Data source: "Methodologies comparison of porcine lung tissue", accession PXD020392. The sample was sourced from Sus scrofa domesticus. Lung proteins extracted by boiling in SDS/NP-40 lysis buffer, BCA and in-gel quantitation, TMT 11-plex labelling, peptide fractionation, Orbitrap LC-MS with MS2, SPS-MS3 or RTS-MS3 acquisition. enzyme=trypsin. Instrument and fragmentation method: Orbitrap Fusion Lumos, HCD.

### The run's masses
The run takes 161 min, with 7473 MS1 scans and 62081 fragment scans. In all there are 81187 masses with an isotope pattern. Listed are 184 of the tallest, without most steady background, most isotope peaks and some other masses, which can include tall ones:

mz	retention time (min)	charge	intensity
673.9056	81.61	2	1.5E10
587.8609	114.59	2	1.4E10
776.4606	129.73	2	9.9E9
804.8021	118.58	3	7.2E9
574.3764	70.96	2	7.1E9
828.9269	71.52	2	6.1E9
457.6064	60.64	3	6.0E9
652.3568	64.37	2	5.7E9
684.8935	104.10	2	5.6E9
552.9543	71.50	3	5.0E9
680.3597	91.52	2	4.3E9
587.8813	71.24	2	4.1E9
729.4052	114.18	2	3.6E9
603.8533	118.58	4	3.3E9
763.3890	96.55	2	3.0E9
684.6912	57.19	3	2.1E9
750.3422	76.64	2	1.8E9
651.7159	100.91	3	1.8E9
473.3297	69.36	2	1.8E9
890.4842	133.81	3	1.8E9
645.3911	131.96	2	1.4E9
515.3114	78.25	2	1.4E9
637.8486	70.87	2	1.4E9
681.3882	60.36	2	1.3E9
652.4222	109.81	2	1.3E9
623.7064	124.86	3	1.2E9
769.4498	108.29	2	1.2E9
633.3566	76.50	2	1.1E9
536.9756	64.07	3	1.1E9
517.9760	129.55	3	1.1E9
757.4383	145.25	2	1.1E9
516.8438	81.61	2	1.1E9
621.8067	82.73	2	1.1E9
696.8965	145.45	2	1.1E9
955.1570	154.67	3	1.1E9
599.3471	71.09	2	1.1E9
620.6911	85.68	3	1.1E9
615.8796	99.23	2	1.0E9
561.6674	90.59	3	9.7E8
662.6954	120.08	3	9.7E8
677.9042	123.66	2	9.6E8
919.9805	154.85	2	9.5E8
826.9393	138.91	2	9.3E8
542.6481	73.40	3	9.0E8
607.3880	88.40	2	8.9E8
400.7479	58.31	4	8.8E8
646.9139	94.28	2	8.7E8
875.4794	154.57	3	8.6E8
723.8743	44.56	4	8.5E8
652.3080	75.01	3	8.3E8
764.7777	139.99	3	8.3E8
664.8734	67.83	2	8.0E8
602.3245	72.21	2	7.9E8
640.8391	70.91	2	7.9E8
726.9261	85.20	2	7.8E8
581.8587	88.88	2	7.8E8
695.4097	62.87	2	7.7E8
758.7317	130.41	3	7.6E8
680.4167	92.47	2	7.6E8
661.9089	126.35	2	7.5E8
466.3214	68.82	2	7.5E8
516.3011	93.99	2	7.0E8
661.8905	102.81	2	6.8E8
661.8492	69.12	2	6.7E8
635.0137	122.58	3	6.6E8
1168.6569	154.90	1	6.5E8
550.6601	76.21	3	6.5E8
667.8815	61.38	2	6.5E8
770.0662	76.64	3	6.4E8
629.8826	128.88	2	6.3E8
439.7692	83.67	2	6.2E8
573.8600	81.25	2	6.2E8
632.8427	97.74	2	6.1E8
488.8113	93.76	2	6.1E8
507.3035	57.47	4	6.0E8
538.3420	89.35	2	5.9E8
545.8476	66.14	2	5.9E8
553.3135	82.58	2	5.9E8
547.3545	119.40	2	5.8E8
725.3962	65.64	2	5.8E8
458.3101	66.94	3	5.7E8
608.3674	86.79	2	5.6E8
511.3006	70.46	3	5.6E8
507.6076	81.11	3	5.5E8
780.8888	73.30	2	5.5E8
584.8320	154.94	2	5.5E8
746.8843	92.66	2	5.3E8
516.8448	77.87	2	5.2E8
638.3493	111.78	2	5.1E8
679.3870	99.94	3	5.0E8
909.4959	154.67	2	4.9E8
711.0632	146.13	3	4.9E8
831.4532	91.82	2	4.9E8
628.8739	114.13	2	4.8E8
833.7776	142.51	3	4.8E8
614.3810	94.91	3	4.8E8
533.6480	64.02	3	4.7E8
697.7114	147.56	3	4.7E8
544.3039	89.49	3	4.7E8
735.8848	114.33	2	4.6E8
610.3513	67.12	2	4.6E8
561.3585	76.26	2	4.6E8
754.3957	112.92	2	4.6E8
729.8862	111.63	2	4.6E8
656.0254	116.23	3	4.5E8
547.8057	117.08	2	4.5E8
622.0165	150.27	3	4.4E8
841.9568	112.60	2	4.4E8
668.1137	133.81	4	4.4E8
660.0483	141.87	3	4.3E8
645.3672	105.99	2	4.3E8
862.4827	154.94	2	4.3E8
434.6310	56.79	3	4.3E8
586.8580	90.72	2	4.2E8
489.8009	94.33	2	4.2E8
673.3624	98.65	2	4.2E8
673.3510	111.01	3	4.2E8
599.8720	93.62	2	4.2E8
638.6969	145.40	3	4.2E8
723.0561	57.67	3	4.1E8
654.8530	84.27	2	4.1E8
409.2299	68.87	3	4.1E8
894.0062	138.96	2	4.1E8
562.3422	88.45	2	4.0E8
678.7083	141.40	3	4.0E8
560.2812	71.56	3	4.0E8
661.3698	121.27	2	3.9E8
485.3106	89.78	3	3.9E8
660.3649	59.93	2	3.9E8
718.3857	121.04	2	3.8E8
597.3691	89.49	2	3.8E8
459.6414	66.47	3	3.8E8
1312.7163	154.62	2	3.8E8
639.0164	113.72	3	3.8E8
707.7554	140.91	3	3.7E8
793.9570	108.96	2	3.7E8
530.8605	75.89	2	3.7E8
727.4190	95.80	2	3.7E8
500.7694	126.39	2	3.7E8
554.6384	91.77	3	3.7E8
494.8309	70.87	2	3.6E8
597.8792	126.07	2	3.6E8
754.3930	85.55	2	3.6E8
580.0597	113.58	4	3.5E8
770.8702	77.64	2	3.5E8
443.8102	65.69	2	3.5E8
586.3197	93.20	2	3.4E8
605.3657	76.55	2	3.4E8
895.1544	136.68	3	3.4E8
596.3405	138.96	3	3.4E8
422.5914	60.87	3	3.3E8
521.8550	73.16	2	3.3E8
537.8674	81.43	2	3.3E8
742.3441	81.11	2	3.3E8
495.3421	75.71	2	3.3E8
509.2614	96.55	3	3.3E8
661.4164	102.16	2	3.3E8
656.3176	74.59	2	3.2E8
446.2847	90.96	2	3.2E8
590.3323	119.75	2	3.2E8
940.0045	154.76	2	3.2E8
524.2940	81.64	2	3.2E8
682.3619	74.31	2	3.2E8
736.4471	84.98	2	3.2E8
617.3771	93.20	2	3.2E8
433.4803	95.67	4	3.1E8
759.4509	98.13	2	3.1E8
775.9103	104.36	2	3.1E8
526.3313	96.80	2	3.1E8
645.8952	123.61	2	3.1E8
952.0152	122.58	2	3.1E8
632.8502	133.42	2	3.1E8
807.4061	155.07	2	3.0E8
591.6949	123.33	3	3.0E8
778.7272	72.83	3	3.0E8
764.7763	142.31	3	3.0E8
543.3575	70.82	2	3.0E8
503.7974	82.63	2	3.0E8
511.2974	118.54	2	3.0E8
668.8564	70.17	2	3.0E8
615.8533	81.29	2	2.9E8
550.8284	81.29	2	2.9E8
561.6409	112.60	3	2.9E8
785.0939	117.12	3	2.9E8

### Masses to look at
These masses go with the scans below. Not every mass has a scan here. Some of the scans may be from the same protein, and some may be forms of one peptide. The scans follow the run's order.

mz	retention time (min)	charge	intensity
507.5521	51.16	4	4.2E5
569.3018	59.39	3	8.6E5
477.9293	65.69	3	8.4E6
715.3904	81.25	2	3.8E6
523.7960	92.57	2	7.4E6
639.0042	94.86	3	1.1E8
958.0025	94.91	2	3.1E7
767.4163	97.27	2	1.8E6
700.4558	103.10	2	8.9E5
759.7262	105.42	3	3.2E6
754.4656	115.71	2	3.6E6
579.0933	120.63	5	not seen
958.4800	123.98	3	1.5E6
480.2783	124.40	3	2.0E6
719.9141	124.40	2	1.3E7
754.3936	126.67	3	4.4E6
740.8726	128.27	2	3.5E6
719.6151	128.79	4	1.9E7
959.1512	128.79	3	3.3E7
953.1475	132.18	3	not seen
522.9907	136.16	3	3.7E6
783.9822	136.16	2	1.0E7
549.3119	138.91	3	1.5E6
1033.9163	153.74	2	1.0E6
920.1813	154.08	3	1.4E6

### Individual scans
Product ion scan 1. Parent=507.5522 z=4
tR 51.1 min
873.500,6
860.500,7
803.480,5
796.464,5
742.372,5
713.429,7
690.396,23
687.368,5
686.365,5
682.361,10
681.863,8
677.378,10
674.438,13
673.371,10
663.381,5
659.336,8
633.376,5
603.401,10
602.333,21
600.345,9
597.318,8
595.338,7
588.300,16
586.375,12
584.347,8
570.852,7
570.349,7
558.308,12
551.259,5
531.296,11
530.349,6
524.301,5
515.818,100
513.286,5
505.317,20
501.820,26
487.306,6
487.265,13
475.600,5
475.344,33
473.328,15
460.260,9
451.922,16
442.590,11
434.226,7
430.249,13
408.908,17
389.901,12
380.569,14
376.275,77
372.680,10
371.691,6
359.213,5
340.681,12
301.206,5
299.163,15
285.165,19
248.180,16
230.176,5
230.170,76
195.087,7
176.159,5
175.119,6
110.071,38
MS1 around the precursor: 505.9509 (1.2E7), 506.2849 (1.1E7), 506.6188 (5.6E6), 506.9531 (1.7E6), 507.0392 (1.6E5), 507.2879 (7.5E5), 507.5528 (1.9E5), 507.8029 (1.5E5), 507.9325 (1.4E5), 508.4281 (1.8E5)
Proposed peptides: {"(tmt)-AETAAK(tmt)HGEAQVK(tmt)": 0.99}
Assigned peaks: Imm-H 110.071, int HG 195.087, intact tag 230.170, b1 301.206, y1 376.275, b7+++ 389.901, b8+++ 408.908, b2 430.249, b9+++ 451.922, y2 475.344, b10+++ 475.600, b3-H2O 513.286, b6++ 515.818, b3 531.296, b7++ 584.347, y3-NH3 586.375, b4 602.333, y3 603.401, b5 673.371, y4 674.438, b9++ 677.378, y9++ 713.429, y5 803.480, y6 860.500

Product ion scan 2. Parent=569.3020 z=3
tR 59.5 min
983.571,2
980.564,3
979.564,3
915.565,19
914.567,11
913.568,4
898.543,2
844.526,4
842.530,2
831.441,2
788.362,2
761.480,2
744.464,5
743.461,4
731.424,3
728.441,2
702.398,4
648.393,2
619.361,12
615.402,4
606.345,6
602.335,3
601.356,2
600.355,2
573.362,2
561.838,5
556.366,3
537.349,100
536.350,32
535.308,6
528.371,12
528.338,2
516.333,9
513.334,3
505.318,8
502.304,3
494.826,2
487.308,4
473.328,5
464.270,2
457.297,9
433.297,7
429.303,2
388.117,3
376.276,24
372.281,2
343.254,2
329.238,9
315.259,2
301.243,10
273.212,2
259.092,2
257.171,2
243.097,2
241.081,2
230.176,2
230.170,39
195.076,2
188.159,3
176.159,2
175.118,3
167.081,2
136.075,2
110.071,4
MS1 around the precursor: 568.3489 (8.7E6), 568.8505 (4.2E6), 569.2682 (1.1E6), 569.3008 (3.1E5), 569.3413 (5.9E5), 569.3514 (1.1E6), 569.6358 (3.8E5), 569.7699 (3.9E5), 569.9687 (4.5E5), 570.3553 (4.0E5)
Proposed peptides: {"(tmt)-FSAATQDNEHK(tmt)": 0.90}
Assigned peaks: Imm-H 110.071, intact tag 230.170, y2++ 257.171, y1 376.276, b2 464.270, y2 513.334, b3 535.308, b4 606.345

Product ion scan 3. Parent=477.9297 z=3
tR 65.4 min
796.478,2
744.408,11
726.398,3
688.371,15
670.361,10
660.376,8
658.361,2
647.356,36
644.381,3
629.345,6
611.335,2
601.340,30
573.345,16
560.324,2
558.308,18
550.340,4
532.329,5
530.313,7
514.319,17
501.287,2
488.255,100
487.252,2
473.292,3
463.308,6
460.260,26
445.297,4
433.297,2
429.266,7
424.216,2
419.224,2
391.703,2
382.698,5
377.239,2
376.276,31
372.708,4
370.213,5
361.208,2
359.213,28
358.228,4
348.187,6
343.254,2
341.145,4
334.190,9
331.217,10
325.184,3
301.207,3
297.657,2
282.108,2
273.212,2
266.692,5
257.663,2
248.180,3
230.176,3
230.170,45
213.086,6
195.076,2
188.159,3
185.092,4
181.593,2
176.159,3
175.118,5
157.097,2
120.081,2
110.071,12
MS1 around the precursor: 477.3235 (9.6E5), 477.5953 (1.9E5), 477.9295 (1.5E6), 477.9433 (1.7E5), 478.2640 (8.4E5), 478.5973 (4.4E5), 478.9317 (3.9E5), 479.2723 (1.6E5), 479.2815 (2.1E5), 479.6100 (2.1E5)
Proposed peptides: unassigned

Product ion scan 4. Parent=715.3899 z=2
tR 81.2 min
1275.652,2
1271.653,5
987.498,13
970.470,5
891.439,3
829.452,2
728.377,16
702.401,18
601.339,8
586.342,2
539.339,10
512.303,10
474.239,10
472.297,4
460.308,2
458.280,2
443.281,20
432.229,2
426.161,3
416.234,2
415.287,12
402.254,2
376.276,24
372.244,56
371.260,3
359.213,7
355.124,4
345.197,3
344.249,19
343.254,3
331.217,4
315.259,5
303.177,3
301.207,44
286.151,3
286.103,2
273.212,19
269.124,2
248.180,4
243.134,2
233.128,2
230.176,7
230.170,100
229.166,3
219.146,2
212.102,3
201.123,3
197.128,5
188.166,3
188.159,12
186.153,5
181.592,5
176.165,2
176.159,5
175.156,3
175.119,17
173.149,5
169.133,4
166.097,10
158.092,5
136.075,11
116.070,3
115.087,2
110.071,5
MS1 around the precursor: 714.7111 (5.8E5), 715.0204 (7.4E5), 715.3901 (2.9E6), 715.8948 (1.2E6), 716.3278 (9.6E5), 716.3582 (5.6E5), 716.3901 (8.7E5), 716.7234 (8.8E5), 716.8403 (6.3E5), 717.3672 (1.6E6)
Proposed peptides: {"(tmt)-AAAS(-h2o)TDYYK(tmt)": 0.65, "(tmt)-AAAST(-h2o)DYYK(tmt)": 0.10, "(tmt)-AAASTD(-h2o)YYK(tmt)": 0.10}
The peaks do not settle the modification site.
Assigned peaks for the first candidate: Imm-Y 136.075, int AAS(-h2o) 212.102, intact tag 230.170, a1 273.212, int S(-h2o)TD 286.103, b1 301.207, a2 344.249, b2 372.244, y1 376.276, a3 415.287, b3 443.281, b4 512.303, y2 539.339, y3 702.401, b6 728.377, b7 891.439, y6-NH3 970.470, y6 987.498

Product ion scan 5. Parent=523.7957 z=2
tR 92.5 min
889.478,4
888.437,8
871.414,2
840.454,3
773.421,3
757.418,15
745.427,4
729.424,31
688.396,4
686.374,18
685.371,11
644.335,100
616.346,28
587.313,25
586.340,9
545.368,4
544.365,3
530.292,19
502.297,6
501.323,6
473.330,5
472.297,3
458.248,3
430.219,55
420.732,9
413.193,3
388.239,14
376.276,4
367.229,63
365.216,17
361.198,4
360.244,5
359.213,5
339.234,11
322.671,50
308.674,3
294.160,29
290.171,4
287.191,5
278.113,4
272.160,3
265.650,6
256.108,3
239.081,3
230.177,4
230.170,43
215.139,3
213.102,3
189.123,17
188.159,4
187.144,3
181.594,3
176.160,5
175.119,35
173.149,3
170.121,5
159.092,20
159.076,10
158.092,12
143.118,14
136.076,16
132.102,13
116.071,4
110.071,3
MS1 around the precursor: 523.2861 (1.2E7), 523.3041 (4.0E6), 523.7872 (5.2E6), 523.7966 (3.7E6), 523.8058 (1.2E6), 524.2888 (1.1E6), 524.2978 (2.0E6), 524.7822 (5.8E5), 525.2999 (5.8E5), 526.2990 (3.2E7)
Proposed peptides: {"(tmt)-HYGGLTGL": 0.99}
Assigned peaks: Imm-H 110.071, y1 132.102, Imm-Y 136.076, int TG 159.076, int LT-CO 187.144, y2 189.123, int LT 215.139, intact tag 230.170, y3-H2O 272.160, int YGG 278.113, y3 290.171, b4++ 322.671, a1 339.234, b1 367.229, b6-H2O++ 420.732, b7++ 458.248, a2 502.297, b2 530.292, b3 587.313, b4 644.335, a5 729.424, b5 757.418, b6-H2O 840.454

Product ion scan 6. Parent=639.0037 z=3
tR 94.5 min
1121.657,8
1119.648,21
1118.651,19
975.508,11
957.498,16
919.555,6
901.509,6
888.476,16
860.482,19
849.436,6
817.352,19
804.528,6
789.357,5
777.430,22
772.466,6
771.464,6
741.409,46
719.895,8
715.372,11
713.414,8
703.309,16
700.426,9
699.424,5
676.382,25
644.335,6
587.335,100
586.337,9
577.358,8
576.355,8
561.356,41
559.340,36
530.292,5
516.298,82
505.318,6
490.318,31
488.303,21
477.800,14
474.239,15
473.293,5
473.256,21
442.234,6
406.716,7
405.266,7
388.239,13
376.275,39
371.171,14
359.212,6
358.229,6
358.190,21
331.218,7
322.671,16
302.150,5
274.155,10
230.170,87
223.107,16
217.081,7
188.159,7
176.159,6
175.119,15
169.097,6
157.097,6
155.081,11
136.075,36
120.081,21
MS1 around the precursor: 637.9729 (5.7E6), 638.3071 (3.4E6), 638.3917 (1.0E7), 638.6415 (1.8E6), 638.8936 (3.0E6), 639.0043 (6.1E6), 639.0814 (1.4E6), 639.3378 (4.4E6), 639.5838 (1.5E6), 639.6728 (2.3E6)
Proposed peptides: {"(tmt)-TGQAPGFSYTDANK(tmt)": 0.99}
Assigned peaks: Imm-F 120.081, Imm-Y 136.075, int PG 155.081, int AP 169.097, int TD 217.081, intact tag 230.170, int PGF 302.150, b1 331.218, y1 376.275, b2 388.239, y2-NH3 473.293, a3 488.303, y2 490.318, b3 516.298, a4 559.340, y3 561.356, b4 587.335, y4 676.382, a6 713.414, b6 741.409, y5 777.430, a7 860.482, b7 888.476, b8-H2O 957.498, b8 975.508

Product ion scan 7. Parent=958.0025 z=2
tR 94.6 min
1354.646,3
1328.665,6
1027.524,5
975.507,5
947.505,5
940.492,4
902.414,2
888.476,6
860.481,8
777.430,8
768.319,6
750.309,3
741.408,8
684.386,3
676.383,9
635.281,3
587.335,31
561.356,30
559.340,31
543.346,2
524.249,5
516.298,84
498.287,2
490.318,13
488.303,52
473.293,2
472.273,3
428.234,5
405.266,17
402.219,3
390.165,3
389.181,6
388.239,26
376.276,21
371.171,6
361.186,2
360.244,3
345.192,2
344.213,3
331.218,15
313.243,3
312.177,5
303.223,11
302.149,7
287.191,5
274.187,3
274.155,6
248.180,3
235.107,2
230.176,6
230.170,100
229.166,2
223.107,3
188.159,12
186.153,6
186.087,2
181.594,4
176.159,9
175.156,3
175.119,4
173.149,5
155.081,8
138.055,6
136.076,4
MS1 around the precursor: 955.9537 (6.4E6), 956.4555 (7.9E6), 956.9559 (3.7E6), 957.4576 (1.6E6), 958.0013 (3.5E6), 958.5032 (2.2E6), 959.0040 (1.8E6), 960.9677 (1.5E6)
The same neutral mass as scan 6, in a different charge state and at about the same time. Recurring here: scan 6's b6, b7, b8, y1, y2, y3, y4 and y5.
Proposed peptides: {"(tmt)-TGQAPGFSYTDANK(tmt)": 0.99}
Assigned peaks: Imm-Y 136.076, int PG 155.081, int GQ 186.087, intact tag 230.170, int FS 235.107, int PGF 302.149, a1 303.223, b1 331.218, a2 360.244, y1 376.276, b2 388.239, int PGFS 389.181, y2-NH3 473.293, a3 488.303, y2 490.318, b3-H2O 498.287, b3 516.298, y3-H2O 543.346, a4 559.340, y3 561.356, b4 587.335, y4 676.383, b5 684.386, b6 741.408, y5 777.430, a7 860.481, b7 888.476, y6 940.492, b8 975.507, y7 1027.524, y10 1328.665, b11 1354.646

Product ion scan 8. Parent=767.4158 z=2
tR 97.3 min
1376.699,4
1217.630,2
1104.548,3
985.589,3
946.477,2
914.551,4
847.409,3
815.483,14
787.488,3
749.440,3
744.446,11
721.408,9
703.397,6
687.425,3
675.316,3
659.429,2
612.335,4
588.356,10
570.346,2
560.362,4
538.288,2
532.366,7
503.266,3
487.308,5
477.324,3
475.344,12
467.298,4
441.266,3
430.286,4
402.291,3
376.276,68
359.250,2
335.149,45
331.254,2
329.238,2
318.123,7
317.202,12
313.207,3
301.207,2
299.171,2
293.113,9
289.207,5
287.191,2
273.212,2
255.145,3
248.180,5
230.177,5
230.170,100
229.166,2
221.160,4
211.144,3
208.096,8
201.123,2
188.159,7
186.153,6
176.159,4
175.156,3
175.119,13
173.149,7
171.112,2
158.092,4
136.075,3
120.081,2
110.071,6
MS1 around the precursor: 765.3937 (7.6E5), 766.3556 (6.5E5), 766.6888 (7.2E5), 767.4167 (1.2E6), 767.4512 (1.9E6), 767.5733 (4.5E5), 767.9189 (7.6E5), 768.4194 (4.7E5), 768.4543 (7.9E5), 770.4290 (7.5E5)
Proposed peptides: {"(tmt)-SLGTVGAVAVDC(cam)R": 0.99}
Assigned peaks: y1-NH3 158.092, y1 175.119, intact tag 230.170, a1 289.207, int GAVA 299.171, b1 317.202, y2-NH3 318.123, y2 335.149, a2 402.291, b2 430.286, b3 487.308, a4 560.362, b4-H2O 570.346, b4 588.356, a5 659.429, b5 687.425, b6 744.446, a7 787.488, b7 815.483, y8 847.409, b8 914.551, y9 946.477, b9 985.589, y11 1104.548, y12 1217.630

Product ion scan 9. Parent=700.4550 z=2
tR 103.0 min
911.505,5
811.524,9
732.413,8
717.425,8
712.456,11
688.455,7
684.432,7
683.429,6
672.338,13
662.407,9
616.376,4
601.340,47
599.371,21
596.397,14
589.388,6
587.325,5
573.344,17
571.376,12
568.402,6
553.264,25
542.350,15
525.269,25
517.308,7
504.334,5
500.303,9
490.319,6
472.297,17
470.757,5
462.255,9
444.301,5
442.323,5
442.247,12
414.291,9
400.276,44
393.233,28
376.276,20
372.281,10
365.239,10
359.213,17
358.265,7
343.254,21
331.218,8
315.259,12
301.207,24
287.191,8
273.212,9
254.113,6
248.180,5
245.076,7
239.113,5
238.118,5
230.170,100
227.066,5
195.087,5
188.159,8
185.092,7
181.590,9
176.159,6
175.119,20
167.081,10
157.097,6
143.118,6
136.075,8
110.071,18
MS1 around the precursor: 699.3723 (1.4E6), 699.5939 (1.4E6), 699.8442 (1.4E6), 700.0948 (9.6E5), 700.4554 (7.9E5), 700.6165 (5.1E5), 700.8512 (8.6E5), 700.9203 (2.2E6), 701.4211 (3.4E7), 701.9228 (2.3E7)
Proposed peptides: {"(tmt)-GVGGVIVVNK(tmt)": 0.90}
Assigned peaks: intact tag 230.170, b1 287.191, a2 358.265, y1 376.276, y2 490.319, b4 500.303, y3-H2O 571.376, y3 589.388, b5 599.371, y4 688.455, b6 712.456, b7 811.524
Further peaks fit a co-eluting peptide: (tmt)-AVPVSPSAVEDDEDEDGHTVVATAR [z=4] - y1 175.119, b2 400.276, y5 517.308, b4 596.397, y6 616.376, b5 683.429, y7 717.425, y9 911.505

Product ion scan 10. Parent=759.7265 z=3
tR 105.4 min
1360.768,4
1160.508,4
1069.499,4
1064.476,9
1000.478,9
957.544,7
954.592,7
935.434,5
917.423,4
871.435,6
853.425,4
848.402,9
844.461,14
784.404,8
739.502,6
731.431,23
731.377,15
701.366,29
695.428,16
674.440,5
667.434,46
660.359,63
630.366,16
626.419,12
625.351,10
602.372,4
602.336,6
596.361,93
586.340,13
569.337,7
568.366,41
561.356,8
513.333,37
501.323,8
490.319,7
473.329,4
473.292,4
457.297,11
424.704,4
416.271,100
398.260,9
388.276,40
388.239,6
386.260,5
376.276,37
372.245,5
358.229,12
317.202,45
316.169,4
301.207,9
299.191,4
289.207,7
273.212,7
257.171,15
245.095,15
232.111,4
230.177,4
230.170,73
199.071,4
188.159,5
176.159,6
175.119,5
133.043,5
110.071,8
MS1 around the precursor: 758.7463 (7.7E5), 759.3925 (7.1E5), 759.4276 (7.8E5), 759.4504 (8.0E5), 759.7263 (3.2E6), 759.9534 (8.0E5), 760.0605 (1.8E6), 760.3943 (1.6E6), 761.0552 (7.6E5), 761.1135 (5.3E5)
Proposed peptides: {"(tmt)-QVEDM(ox)SEC(cam)VGSALIHK(tmt)": 0.99}
Assigned peaks: Imm-H 110.071, Imm-C(cam) 133.043, intact tag 230.170, y2++ 257.171, b1 358.229, y1 376.276, b2 457.297, y2 513.333, b3 586.340, y3 626.419, b4 701.366, y4 739.502, b5-CH4SO 784.404, b5 848.402, b6-CH4SO 871.435, b6-H2O 917.423, b6 935.434, y7 954.592, b7-CH4SO 1000.478, b7 1064.476, b8-CH4SO 1160.508
Further peaks fit a co-eluting peptide: (tmt)-AATEELLANK(tmt) [z=2] - b2 372.245, b3 473.292, y2 490.319, y3 561.356, b4 602.336, y4 674.440, b5 731.377, b6 844.461, b7 957.544

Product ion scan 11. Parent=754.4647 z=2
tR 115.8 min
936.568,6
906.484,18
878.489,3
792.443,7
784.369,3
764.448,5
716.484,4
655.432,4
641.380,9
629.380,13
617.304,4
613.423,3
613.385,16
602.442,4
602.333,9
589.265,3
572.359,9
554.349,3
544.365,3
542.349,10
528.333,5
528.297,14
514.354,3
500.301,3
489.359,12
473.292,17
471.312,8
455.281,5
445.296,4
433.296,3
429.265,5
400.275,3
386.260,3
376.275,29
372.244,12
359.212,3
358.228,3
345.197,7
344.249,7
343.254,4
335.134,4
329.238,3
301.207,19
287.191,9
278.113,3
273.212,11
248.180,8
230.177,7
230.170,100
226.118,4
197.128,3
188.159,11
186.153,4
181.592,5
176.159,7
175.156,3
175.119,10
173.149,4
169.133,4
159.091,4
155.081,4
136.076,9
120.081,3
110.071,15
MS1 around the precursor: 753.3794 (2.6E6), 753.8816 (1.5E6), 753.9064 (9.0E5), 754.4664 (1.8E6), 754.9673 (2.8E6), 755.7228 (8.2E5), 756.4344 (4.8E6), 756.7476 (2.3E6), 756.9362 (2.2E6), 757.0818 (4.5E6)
Proposed peptides: {"(tmt)-AATVGYNILK(tmt)": 0.99}
Assigned peaks: Imm-Y 136.076, intact tag 230.170, a1 273.212, b1 301.207, int GYN 335.134, a2 344.249, b2 372.244, y1 376.275, a3 445.296, b3-H2O 455.281, b3 473.292, y2 489.359, a4 544.365, b4-H2O 554.349, b4 572.359, y3 602.442, b5 629.380, y4 716.484, a6 764.448, b6 792.443, a7 878.489, b7 906.484, y6 936.568

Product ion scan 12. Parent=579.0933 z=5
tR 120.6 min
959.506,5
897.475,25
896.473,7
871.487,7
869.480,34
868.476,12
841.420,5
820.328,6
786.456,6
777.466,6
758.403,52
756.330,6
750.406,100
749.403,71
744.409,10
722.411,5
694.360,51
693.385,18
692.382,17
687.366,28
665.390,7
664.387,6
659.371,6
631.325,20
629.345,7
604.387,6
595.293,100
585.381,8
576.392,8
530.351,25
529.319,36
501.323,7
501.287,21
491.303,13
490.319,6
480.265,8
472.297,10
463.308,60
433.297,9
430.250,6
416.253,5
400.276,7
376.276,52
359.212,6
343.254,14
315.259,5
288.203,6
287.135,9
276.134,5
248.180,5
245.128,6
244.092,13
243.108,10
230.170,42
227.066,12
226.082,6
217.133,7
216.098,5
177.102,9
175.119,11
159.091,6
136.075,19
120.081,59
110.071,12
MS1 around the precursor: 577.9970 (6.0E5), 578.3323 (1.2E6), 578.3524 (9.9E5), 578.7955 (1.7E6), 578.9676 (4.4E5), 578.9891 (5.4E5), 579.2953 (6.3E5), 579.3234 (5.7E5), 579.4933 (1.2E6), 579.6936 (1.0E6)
Proposed peptides: {"(tmt)-SYDVPPPPM(ox)EPDHPFYSNISK(tmt)": 0.90}
Assigned peaks: Imm-H 110.071, Imm-F 120.081, Imm-Y 136.075, intact tag 230.170, y1 376.276, y2 463.308, b2 480.265, y3 576.392, b3 595.293, b4 694.360, y5 777.466

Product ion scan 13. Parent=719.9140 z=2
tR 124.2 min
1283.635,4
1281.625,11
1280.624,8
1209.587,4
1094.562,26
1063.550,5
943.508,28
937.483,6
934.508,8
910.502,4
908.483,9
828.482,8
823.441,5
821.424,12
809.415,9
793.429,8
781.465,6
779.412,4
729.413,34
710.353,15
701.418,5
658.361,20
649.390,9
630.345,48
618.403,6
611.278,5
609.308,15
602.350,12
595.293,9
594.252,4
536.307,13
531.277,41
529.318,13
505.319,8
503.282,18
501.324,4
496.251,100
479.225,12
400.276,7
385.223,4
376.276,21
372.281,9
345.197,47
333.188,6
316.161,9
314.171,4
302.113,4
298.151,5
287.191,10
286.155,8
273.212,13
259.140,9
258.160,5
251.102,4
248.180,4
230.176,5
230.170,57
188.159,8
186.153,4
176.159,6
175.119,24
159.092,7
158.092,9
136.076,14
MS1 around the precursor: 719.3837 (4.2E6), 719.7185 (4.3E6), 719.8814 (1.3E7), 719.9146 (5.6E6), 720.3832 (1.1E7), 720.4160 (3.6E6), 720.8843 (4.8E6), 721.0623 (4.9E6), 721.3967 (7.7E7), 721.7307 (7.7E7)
Proposed peptides: {"(tmt)-GLEEYLEK(tmt)": 0.99}
Assigned peaks: Imm-Y 136.076, intact tag 230.170, b1 287.191, a2 372.281, y1 376.276, b2 400.276, a3 501.324, y2 505.319, b3 529.318, y3 618.403, b4 658.361, y4 781.465, a5 793.429, b5 821.424, y5 910.502, b6 934.508, b7 1063.550
Further peaks fit a co-eluting peptide: (tmt)-DWVVVDYGTR [z=2] - y1 175.119, y3 333.188, y4 496.251, b2 531.277, y5 611.278, b3 630.345, b4 729.413, y7 809.415, b5 828.482, y8 908.483, b6 943.508, y9 1094.562

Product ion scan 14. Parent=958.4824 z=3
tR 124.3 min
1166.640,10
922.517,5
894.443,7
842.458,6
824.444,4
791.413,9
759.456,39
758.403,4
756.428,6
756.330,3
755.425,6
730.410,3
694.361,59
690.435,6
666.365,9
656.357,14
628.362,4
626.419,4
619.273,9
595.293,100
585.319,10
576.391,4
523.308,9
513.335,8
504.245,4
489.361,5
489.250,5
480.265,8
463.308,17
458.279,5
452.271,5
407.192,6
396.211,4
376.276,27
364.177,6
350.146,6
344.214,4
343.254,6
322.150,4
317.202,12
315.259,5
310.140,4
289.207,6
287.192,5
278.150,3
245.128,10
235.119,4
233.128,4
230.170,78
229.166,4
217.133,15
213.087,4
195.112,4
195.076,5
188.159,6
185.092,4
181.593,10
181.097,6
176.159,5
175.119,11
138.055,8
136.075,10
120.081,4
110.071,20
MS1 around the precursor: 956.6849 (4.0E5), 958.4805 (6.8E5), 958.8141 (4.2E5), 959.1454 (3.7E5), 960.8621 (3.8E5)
Against scan 12, the neutral mass is about 18.00 Da lighter. The peaks in common include that scan's b2, b3, b4, y1, y2 and y3. Shifted by that mass: that scan's y5 to 759.456.
Proposed peptides: {"(tmt)-SYDVPPPPM(ox)EPDHPFYS(-h2o)NISK(tmt)": 0.50, "(tmt)-SYDVPP(ox)PPMEPDHPFYS(-h2o)NISK(tmt)": 0.10, "(tmt)-SYDVPPP(ox)PMEPDHPFYS(-h2o)NISK(tmt)": 0.10, "(tmt)-SYDVPPPP(ox)MEPDHPFYS(-h2o)NISK(tmt)": 0.10}
The peaks do not settle the modification site.
Assigned peaks for the first candidate: Imm-H 110.071, Imm-F 120.081, Imm-Y 136.075, int PD-CO 185.092, int PP 195.112, int PD 213.087, int PF-CO 217.133, intact tag 230.170, int HP 235.119, int PF 245.128, a1 289.207, b1 317.202, int PDH 350.146, y1 376.276, a2 452.271, y2 463.308, b2 480.265, y3 576.391, b3 595.293, a4 666.365, y4 690.435, b4 694.361, y5 759.456, b5 791.413, y6 922.517, y8 1166.640

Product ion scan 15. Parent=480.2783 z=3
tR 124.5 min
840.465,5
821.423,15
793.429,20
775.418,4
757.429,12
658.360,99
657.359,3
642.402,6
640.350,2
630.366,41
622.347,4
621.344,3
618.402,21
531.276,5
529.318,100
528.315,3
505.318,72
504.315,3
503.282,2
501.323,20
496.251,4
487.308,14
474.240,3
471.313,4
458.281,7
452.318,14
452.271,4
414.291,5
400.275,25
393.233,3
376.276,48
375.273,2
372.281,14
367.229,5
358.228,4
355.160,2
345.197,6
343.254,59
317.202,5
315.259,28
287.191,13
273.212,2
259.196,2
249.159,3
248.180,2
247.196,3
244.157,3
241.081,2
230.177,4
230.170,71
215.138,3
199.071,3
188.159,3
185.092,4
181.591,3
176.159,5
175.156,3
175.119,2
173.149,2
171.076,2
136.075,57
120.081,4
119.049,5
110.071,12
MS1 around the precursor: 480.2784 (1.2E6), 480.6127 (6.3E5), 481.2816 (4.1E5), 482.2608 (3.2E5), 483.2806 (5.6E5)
Same neutral mass as scan 13, in a different charge state and at about the same time. The peaks in common include that scan's b1, b2, b3, b4, b5, y1, y2 and y3.
Proposed peptides: {"(tmt)-GLEEYLEK(tmt)": 0.99}
Assigned peaks: Imm-Y 136.075, intact tag 230.170, y2-H2O++ 244.157, a1 259.196, b1 287.191, a2 372.281, y1 376.276, b2 400.275, y2-H2O 487.308, a3 501.323, y2 505.318, b3 529.318, y3 618.402, a4 630.366, b4-H2O 640.350, b4 658.360, a5 793.429, b5 821.423

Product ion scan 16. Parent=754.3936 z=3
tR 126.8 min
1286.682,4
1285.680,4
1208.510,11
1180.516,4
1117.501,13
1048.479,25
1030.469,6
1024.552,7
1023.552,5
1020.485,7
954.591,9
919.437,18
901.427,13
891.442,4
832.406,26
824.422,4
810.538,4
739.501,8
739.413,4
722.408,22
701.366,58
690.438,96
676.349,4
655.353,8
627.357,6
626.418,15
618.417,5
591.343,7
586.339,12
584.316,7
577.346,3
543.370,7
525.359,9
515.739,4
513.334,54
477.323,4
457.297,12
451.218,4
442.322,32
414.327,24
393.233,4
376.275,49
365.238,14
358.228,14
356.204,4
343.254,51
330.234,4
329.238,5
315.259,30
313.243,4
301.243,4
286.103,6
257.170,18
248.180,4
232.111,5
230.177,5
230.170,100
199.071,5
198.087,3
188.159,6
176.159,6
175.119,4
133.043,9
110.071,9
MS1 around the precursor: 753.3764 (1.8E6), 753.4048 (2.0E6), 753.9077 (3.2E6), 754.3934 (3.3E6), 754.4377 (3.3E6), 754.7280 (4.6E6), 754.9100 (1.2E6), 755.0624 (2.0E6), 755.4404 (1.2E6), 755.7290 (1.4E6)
Against scan 10, this peptide measures about 16.00 Da lighter. Recurring here: that scan's b3, b4, y1, y2, y2++, y3, y4 and y7. Shifted by that mass: scan 10's b5 to 832.406, b6 to 919.437, b7 to 1048.479.
Proposed peptides: {"(tmt)-QVEDMSEC(cam)VGSALIHK(tmt)": 0.99}
Assigned peaks: Imm-H 110.071, Imm-C(cam) 133.043, intact tag 230.170, y2++ 257.170, a1 330.234, b1 358.228, y1 376.275, b2 457.297, y2 513.334, b3 586.339, y3 626.418, b4 701.366, y4 739.501, y5 810.538, b5 832.406, a6 891.442, b6-H2O 901.427, b6 919.437, y7 954.591, a7 1020.485, b7-H2O 1030.469, b7 1048.479, a8 1180.516, b8 1208.510

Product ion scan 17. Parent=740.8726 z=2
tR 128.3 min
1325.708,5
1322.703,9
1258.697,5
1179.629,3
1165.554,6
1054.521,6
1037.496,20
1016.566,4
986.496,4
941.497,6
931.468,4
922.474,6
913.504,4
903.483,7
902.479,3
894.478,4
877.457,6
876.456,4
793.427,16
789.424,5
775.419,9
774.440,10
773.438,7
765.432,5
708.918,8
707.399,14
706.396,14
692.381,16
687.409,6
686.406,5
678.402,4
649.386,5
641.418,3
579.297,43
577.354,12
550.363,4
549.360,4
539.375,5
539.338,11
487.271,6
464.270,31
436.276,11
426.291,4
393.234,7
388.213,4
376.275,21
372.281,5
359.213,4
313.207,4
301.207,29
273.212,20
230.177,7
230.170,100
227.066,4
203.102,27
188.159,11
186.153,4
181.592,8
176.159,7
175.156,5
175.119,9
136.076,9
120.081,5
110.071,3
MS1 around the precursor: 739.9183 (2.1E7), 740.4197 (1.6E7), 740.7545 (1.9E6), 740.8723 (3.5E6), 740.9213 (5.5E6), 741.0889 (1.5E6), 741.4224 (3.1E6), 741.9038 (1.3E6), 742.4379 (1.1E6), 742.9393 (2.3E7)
Proposed peptides: {"(tmt)-YADLTEDQLPS": 0.99}
Assigned peaks: Imm-Y 136.076, y2 203.102, intact tag 230.170, b1 393.234, a2 436.276, b2 464.270, b3 579.297, b4 692.381, a5 765.432, b5-H2O 775.419, b5 793.427, a6 894.478, b6 922.474, b7 1037.496, b8 1165.554

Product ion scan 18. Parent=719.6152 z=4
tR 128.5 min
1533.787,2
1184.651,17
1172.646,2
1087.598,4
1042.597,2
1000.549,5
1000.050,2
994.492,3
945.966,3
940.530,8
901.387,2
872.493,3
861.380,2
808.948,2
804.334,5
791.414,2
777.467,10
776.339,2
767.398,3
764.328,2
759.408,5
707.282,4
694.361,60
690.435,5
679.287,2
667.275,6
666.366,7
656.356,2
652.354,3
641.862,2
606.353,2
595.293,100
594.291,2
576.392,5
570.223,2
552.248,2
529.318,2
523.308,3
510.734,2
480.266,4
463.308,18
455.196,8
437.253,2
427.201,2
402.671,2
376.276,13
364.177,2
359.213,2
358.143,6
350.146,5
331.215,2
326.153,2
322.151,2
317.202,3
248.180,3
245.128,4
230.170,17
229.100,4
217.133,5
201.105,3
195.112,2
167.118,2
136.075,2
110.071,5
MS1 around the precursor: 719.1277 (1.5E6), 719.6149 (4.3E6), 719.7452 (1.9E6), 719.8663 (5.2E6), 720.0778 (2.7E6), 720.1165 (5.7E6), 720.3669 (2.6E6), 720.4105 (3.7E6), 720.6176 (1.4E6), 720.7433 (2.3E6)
Against scan 12, this peptide measures about 16.00 Da lighter. Shared peaks include that scan's b2, b3, b4, y1, y2, y3 and y5.
Proposed peptides: {"(tmt)-SYDVPPPPMEPDHPFYSNISK(tmt)": 0.99}
Assigned peaks: Imm-H 110.071, Imm-Y 136.075, int PP-CO 167.118, int PP 195.112, int PM-CO 201.105, int PF-CO 217.133, int PM 229.100, intact tag 230.170, int PF 245.128, b1 317.202, int PPM 326.153, int PDH 350.146, int PME 358.143, y1 376.276, int PPME 455.196, y2 463.308, b2 480.266, int PPPME 552.248, int PMEPD 570.223, y3 576.392, b3 595.293, y9-H2O++ 652.354, a4 666.366, int PPMEPD 667.275, y4 690.435, b4 694.361, int PMEPDH 707.282, y11++ 767.398, y5 777.467, b5 791.414, y6 940.530, y14++ 945.966, y15++ 994.492, y7 1087.598, y8 1184.651, y11 1533.787
Further peaks fit a co-eluting peptide: (tmt)-EAVTEILGIEPDREK(tmt) [z=3] - b3 529.318, b5 759.408, b6 872.493, b8 1042.597, y8 1172.646

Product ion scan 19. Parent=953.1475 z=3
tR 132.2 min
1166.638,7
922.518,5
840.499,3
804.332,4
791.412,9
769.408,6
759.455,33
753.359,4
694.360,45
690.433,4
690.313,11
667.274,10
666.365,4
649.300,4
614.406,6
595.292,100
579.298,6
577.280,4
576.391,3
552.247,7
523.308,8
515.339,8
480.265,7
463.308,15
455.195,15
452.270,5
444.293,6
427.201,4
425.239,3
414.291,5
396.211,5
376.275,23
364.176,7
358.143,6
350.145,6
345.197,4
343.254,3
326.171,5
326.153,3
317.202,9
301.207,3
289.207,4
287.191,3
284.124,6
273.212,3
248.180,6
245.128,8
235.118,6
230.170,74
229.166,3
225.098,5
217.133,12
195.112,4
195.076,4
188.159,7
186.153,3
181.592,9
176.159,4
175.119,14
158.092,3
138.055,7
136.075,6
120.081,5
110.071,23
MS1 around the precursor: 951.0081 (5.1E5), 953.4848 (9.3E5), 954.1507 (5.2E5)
Compared with scan 18, the neutral mass is about 18.01 Da lighter. The peaks in common include that scan's b2, b3, b4, b5, y1, y2, y3 and y4. Shifted by that mass: that scan's y5 to 759.455, y6 to 922.518, y8 to 1166.638.
Proposed peptides: {"(tmt)-SYDVPPPPMEPDHPFYS(-h2o)NISK(tmt)": 0.90}
Assigned peaks: Imm-H 110.071, Imm-F 120.081, Imm-Y 136.075, int PP 195.112, int PF-CO 217.133, intact tag 230.170, int HP 235.118, int PF 245.128, a1 289.207, b1 317.202, int PPM 326.153, int PDH 350.145, int PME 358.143, y1 376.275, a2 452.270, int PPME 455.195, y2 463.308, b2 480.265, int PPPME 552.247, y3 576.391, b3-H2O 577.280, b3 595.292, int PPPPME 649.300, a4 666.365, int PPMEPD 667.274, y4 690.433, b4 694.360, y5 759.455, b5 791.412, y6 922.518, y8 1166.638

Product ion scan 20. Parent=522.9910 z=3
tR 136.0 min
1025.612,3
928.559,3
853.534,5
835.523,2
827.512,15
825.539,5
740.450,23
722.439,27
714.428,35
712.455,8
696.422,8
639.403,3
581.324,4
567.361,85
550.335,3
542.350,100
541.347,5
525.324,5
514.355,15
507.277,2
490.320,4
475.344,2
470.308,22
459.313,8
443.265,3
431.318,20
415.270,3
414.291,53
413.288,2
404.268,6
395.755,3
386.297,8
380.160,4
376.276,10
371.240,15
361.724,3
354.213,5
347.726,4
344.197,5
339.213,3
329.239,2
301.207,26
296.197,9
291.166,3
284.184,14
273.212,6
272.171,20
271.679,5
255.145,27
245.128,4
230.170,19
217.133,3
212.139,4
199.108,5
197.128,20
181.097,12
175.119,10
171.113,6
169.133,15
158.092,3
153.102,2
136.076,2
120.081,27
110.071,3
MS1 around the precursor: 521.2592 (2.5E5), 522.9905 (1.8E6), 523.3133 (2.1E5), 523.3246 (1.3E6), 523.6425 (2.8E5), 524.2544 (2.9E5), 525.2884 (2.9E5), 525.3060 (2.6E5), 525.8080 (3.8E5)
Proposed peptides: {"(tmt)-ALQPTIFPVVPR": 0.99}
Assigned peaks: Imm-F 120.081, y1-NH3 158.092, int PV-CO 169.133, int PT-CO 171.113, y1 175.119, int PT-H2O 181.097, int PV 197.128, int PT 199.108, int FP-CO 217.133, intact tag 230.170, int FP 245.128, y2-NH3 255.145, y2 272.171, a1 273.212, y5++ 284.184, int PVV 296.197, b1 301.207, int FPV 344.197, y3-NH3 354.213, y3 371.240, a2 386.297, b2 414.291, int FPVV 443.265, y4 470.308, a3 514.355, b3-NH3 525.324, b3 542.350, y5-NH3 550.335, y5 567.361, b4 639.403, a5 712.455, y6 714.428, b5-H2O 722.439, b5 740.450, a6 825.539, y7 827.512, b6-H2O 835.523, b6 853.534, y8 928.559, y9 1025.612

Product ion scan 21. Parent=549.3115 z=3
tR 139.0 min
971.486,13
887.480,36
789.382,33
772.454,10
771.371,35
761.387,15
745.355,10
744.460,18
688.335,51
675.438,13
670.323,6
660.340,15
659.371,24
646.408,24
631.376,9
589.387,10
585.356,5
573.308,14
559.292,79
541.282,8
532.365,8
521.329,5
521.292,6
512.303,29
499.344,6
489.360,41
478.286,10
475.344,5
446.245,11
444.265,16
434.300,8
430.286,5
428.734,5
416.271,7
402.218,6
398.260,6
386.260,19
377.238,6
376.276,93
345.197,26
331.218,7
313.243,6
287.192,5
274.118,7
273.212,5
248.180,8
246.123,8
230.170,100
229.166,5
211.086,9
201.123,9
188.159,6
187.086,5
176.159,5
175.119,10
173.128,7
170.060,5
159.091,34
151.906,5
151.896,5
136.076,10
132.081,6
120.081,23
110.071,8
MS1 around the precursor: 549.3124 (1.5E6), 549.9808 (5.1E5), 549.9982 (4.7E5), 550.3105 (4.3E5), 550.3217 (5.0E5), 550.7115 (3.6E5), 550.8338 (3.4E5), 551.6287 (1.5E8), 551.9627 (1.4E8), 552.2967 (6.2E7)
Proposed peptides: unassigned

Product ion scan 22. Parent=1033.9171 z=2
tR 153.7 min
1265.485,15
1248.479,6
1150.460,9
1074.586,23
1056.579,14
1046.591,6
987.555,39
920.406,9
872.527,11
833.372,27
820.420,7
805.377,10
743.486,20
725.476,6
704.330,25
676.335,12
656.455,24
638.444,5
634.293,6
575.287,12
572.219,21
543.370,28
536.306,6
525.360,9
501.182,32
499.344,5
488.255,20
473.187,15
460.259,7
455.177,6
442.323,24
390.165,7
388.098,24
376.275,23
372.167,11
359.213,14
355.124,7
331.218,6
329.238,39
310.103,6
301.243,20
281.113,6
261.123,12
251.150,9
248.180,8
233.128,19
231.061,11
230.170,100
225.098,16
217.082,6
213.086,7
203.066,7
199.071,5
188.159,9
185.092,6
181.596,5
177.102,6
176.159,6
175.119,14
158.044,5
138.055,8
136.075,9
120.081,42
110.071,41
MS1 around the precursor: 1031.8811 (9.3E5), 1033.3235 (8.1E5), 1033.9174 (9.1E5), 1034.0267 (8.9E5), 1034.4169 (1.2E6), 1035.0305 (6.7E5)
Proposed peptides: {"(tmt)-EESEESDDDM(ox)GFGLFD": 0.99}
Assigned peaks: Imm-F 120.081, intact tag 230.170, y2 281.113, a1 331.218, b1 359.213, a2 460.259, b2 488.255, b3 575.287, a4 676.335, b4 704.330, a5 805.377, b5 833.372, b6 920.406, b8 1150.460, b9 1265.485

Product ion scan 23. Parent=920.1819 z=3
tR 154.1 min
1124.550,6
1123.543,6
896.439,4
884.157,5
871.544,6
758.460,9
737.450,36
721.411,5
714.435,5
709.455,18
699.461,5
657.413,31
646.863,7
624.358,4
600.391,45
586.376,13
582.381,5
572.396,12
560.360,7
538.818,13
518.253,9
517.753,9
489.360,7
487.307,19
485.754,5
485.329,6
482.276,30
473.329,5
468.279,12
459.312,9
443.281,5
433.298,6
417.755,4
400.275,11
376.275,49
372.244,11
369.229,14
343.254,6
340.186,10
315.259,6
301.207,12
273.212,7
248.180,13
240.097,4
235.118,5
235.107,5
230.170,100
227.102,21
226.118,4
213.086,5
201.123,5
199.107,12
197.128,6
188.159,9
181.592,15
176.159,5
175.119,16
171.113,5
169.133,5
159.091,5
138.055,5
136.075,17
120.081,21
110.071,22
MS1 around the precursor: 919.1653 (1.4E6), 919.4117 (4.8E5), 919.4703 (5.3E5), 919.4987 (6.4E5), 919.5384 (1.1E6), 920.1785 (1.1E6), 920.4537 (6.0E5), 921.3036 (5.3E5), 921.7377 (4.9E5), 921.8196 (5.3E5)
Proposed peptides: {"(tmt)-GISLHPELFSIDNGLLTPTM(ox)K(tmt) with an M+1 precursor": 0.95}
Assigned peaks: Imm-H 110.071, Imm-F 120.081, intact tag 230.170, int PEL 340.186, b5++ 369.229, y1 376.275, b2 400.275, b6++ 417.755, a3 459.312, y6++ 468.279, b7++ 482.276, b3 487.307, b8++ 538.818, y3-CH4SO 560.360, a4 572.396, b4-H2O 582.381, b4 600.391, y3 624.358, b10-H2O++ 646.863, y4-CH4SO 657.413, a5 709.455, y4 721.411, b5 737.450, y5-CH4SO 758.460, y6-CH4SO 871.544

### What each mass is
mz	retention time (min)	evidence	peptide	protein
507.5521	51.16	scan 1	(tmt)-AETAAK(tmt)HGEAQVK(tmt)	PGAM1
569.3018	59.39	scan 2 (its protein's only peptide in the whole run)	(tmt)-FSAATQDNEHK(tmt)	NUSAP1 (rests on one peptide)
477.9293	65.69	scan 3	unassigned	-
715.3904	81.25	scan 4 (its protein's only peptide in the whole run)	(tmt)-AAAS(-h2o)TDYYK(tmt) (site uncertain)	PDHA1 (rests on one peptide)
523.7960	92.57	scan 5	(tmt)-HYGGLTGL	PGAM1
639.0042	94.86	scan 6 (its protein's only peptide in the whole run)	(tmt)-TGQAPGFSYTDANK(tmt)	CYCS (rests on one peptide)
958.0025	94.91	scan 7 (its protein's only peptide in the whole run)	(tmt)-TGQAPGFSYTDANK(tmt)	CYCS (rests on one peptide)
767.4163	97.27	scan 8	(tmt)-SLGTVGAVAVDC(cam)R	ASRGL1
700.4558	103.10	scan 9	(tmt)-GVGGVIVVNK(tmt)	ASRGL1
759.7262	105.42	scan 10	(tmt)-QVEDM(ox)SEC(cam)VGSALIHK(tmt)	ACSL1
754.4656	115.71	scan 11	(tmt)-AATVGYNILK(tmt)	ASRGL1
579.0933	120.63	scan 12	(tmt)-SYDVPPPPM(ox)EPDHPFYSNISK(tmt)	PGAM1
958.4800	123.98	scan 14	(tmt)-SYDVPPPPM(ox)EPDHPFYS(-h2o)NISK(tmt) (site uncertain)	PGAM1
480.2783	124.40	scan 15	(tmt)-GLEEYLEK(tmt)	Sorting nexin-27 (A0A8D1RZA6)
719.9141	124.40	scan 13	(tmt)-GLEEYLEK(tmt)	Sorting nexin-27 (A0A8D1RZA6)
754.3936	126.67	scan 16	(tmt)-QVEDMSEC(cam)VGSALIHK(tmt)	ACSL1
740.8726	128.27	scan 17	(tmt)-YADLTEDQLPS	PGAM1
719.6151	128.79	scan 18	(tmt)-SYDVPPPPMEPDHPFYSNISK(tmt)	PGAM1
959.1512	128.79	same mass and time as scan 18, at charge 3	(tmt)-SYDVPPPPMEPDHPFYSNISK(tmt)	PGAM1
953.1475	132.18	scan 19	(tmt)-SYDVPPPPMEPDHPFYS(-h2o)NISK(tmt)	PGAM1
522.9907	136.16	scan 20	(tmt)-ALQPTIFPVVPR	ACSL1
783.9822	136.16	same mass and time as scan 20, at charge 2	(tmt)-ALQPTIFPVVPR	ACSL1
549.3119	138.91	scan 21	unassigned	-
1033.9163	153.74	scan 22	(tmt)-EESEESDDDM(ox)GFGLFD	Large ribosomal subunit protein P2 (A0A480VEA4)
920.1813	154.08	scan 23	(tmt)-GISLHPELFSIDNGLLTPTM(ox)K(tmt) with an M+1 precursor	ACSL1

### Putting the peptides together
- Scans 1, 5, 12, 14, 17, 18 and 19: 4 peptides of Phosphoglycerate mutase (PGAM1, A0A8D0Z3F2). These scans cover residues 91-98, 101-113, 118-138 and 142-152 of its 262 residues.
- Scans 8, 9 and 11: 3 peptides of Isoaspartyl peptidase/L-asparaginase (ASRGL1, A0A4X1VGM4). These scans cover residues 31-40, 178-190 and 274-283 of its 321 residues.
- Scans 10, 16, 20 and 23: 3 peptides of Long-chain-fatty-acid--CoA ligase (ACSL1, A0A0B8S0C6). These scans cover residues 126-141, 358-369 and 656-676 of its 699 residues.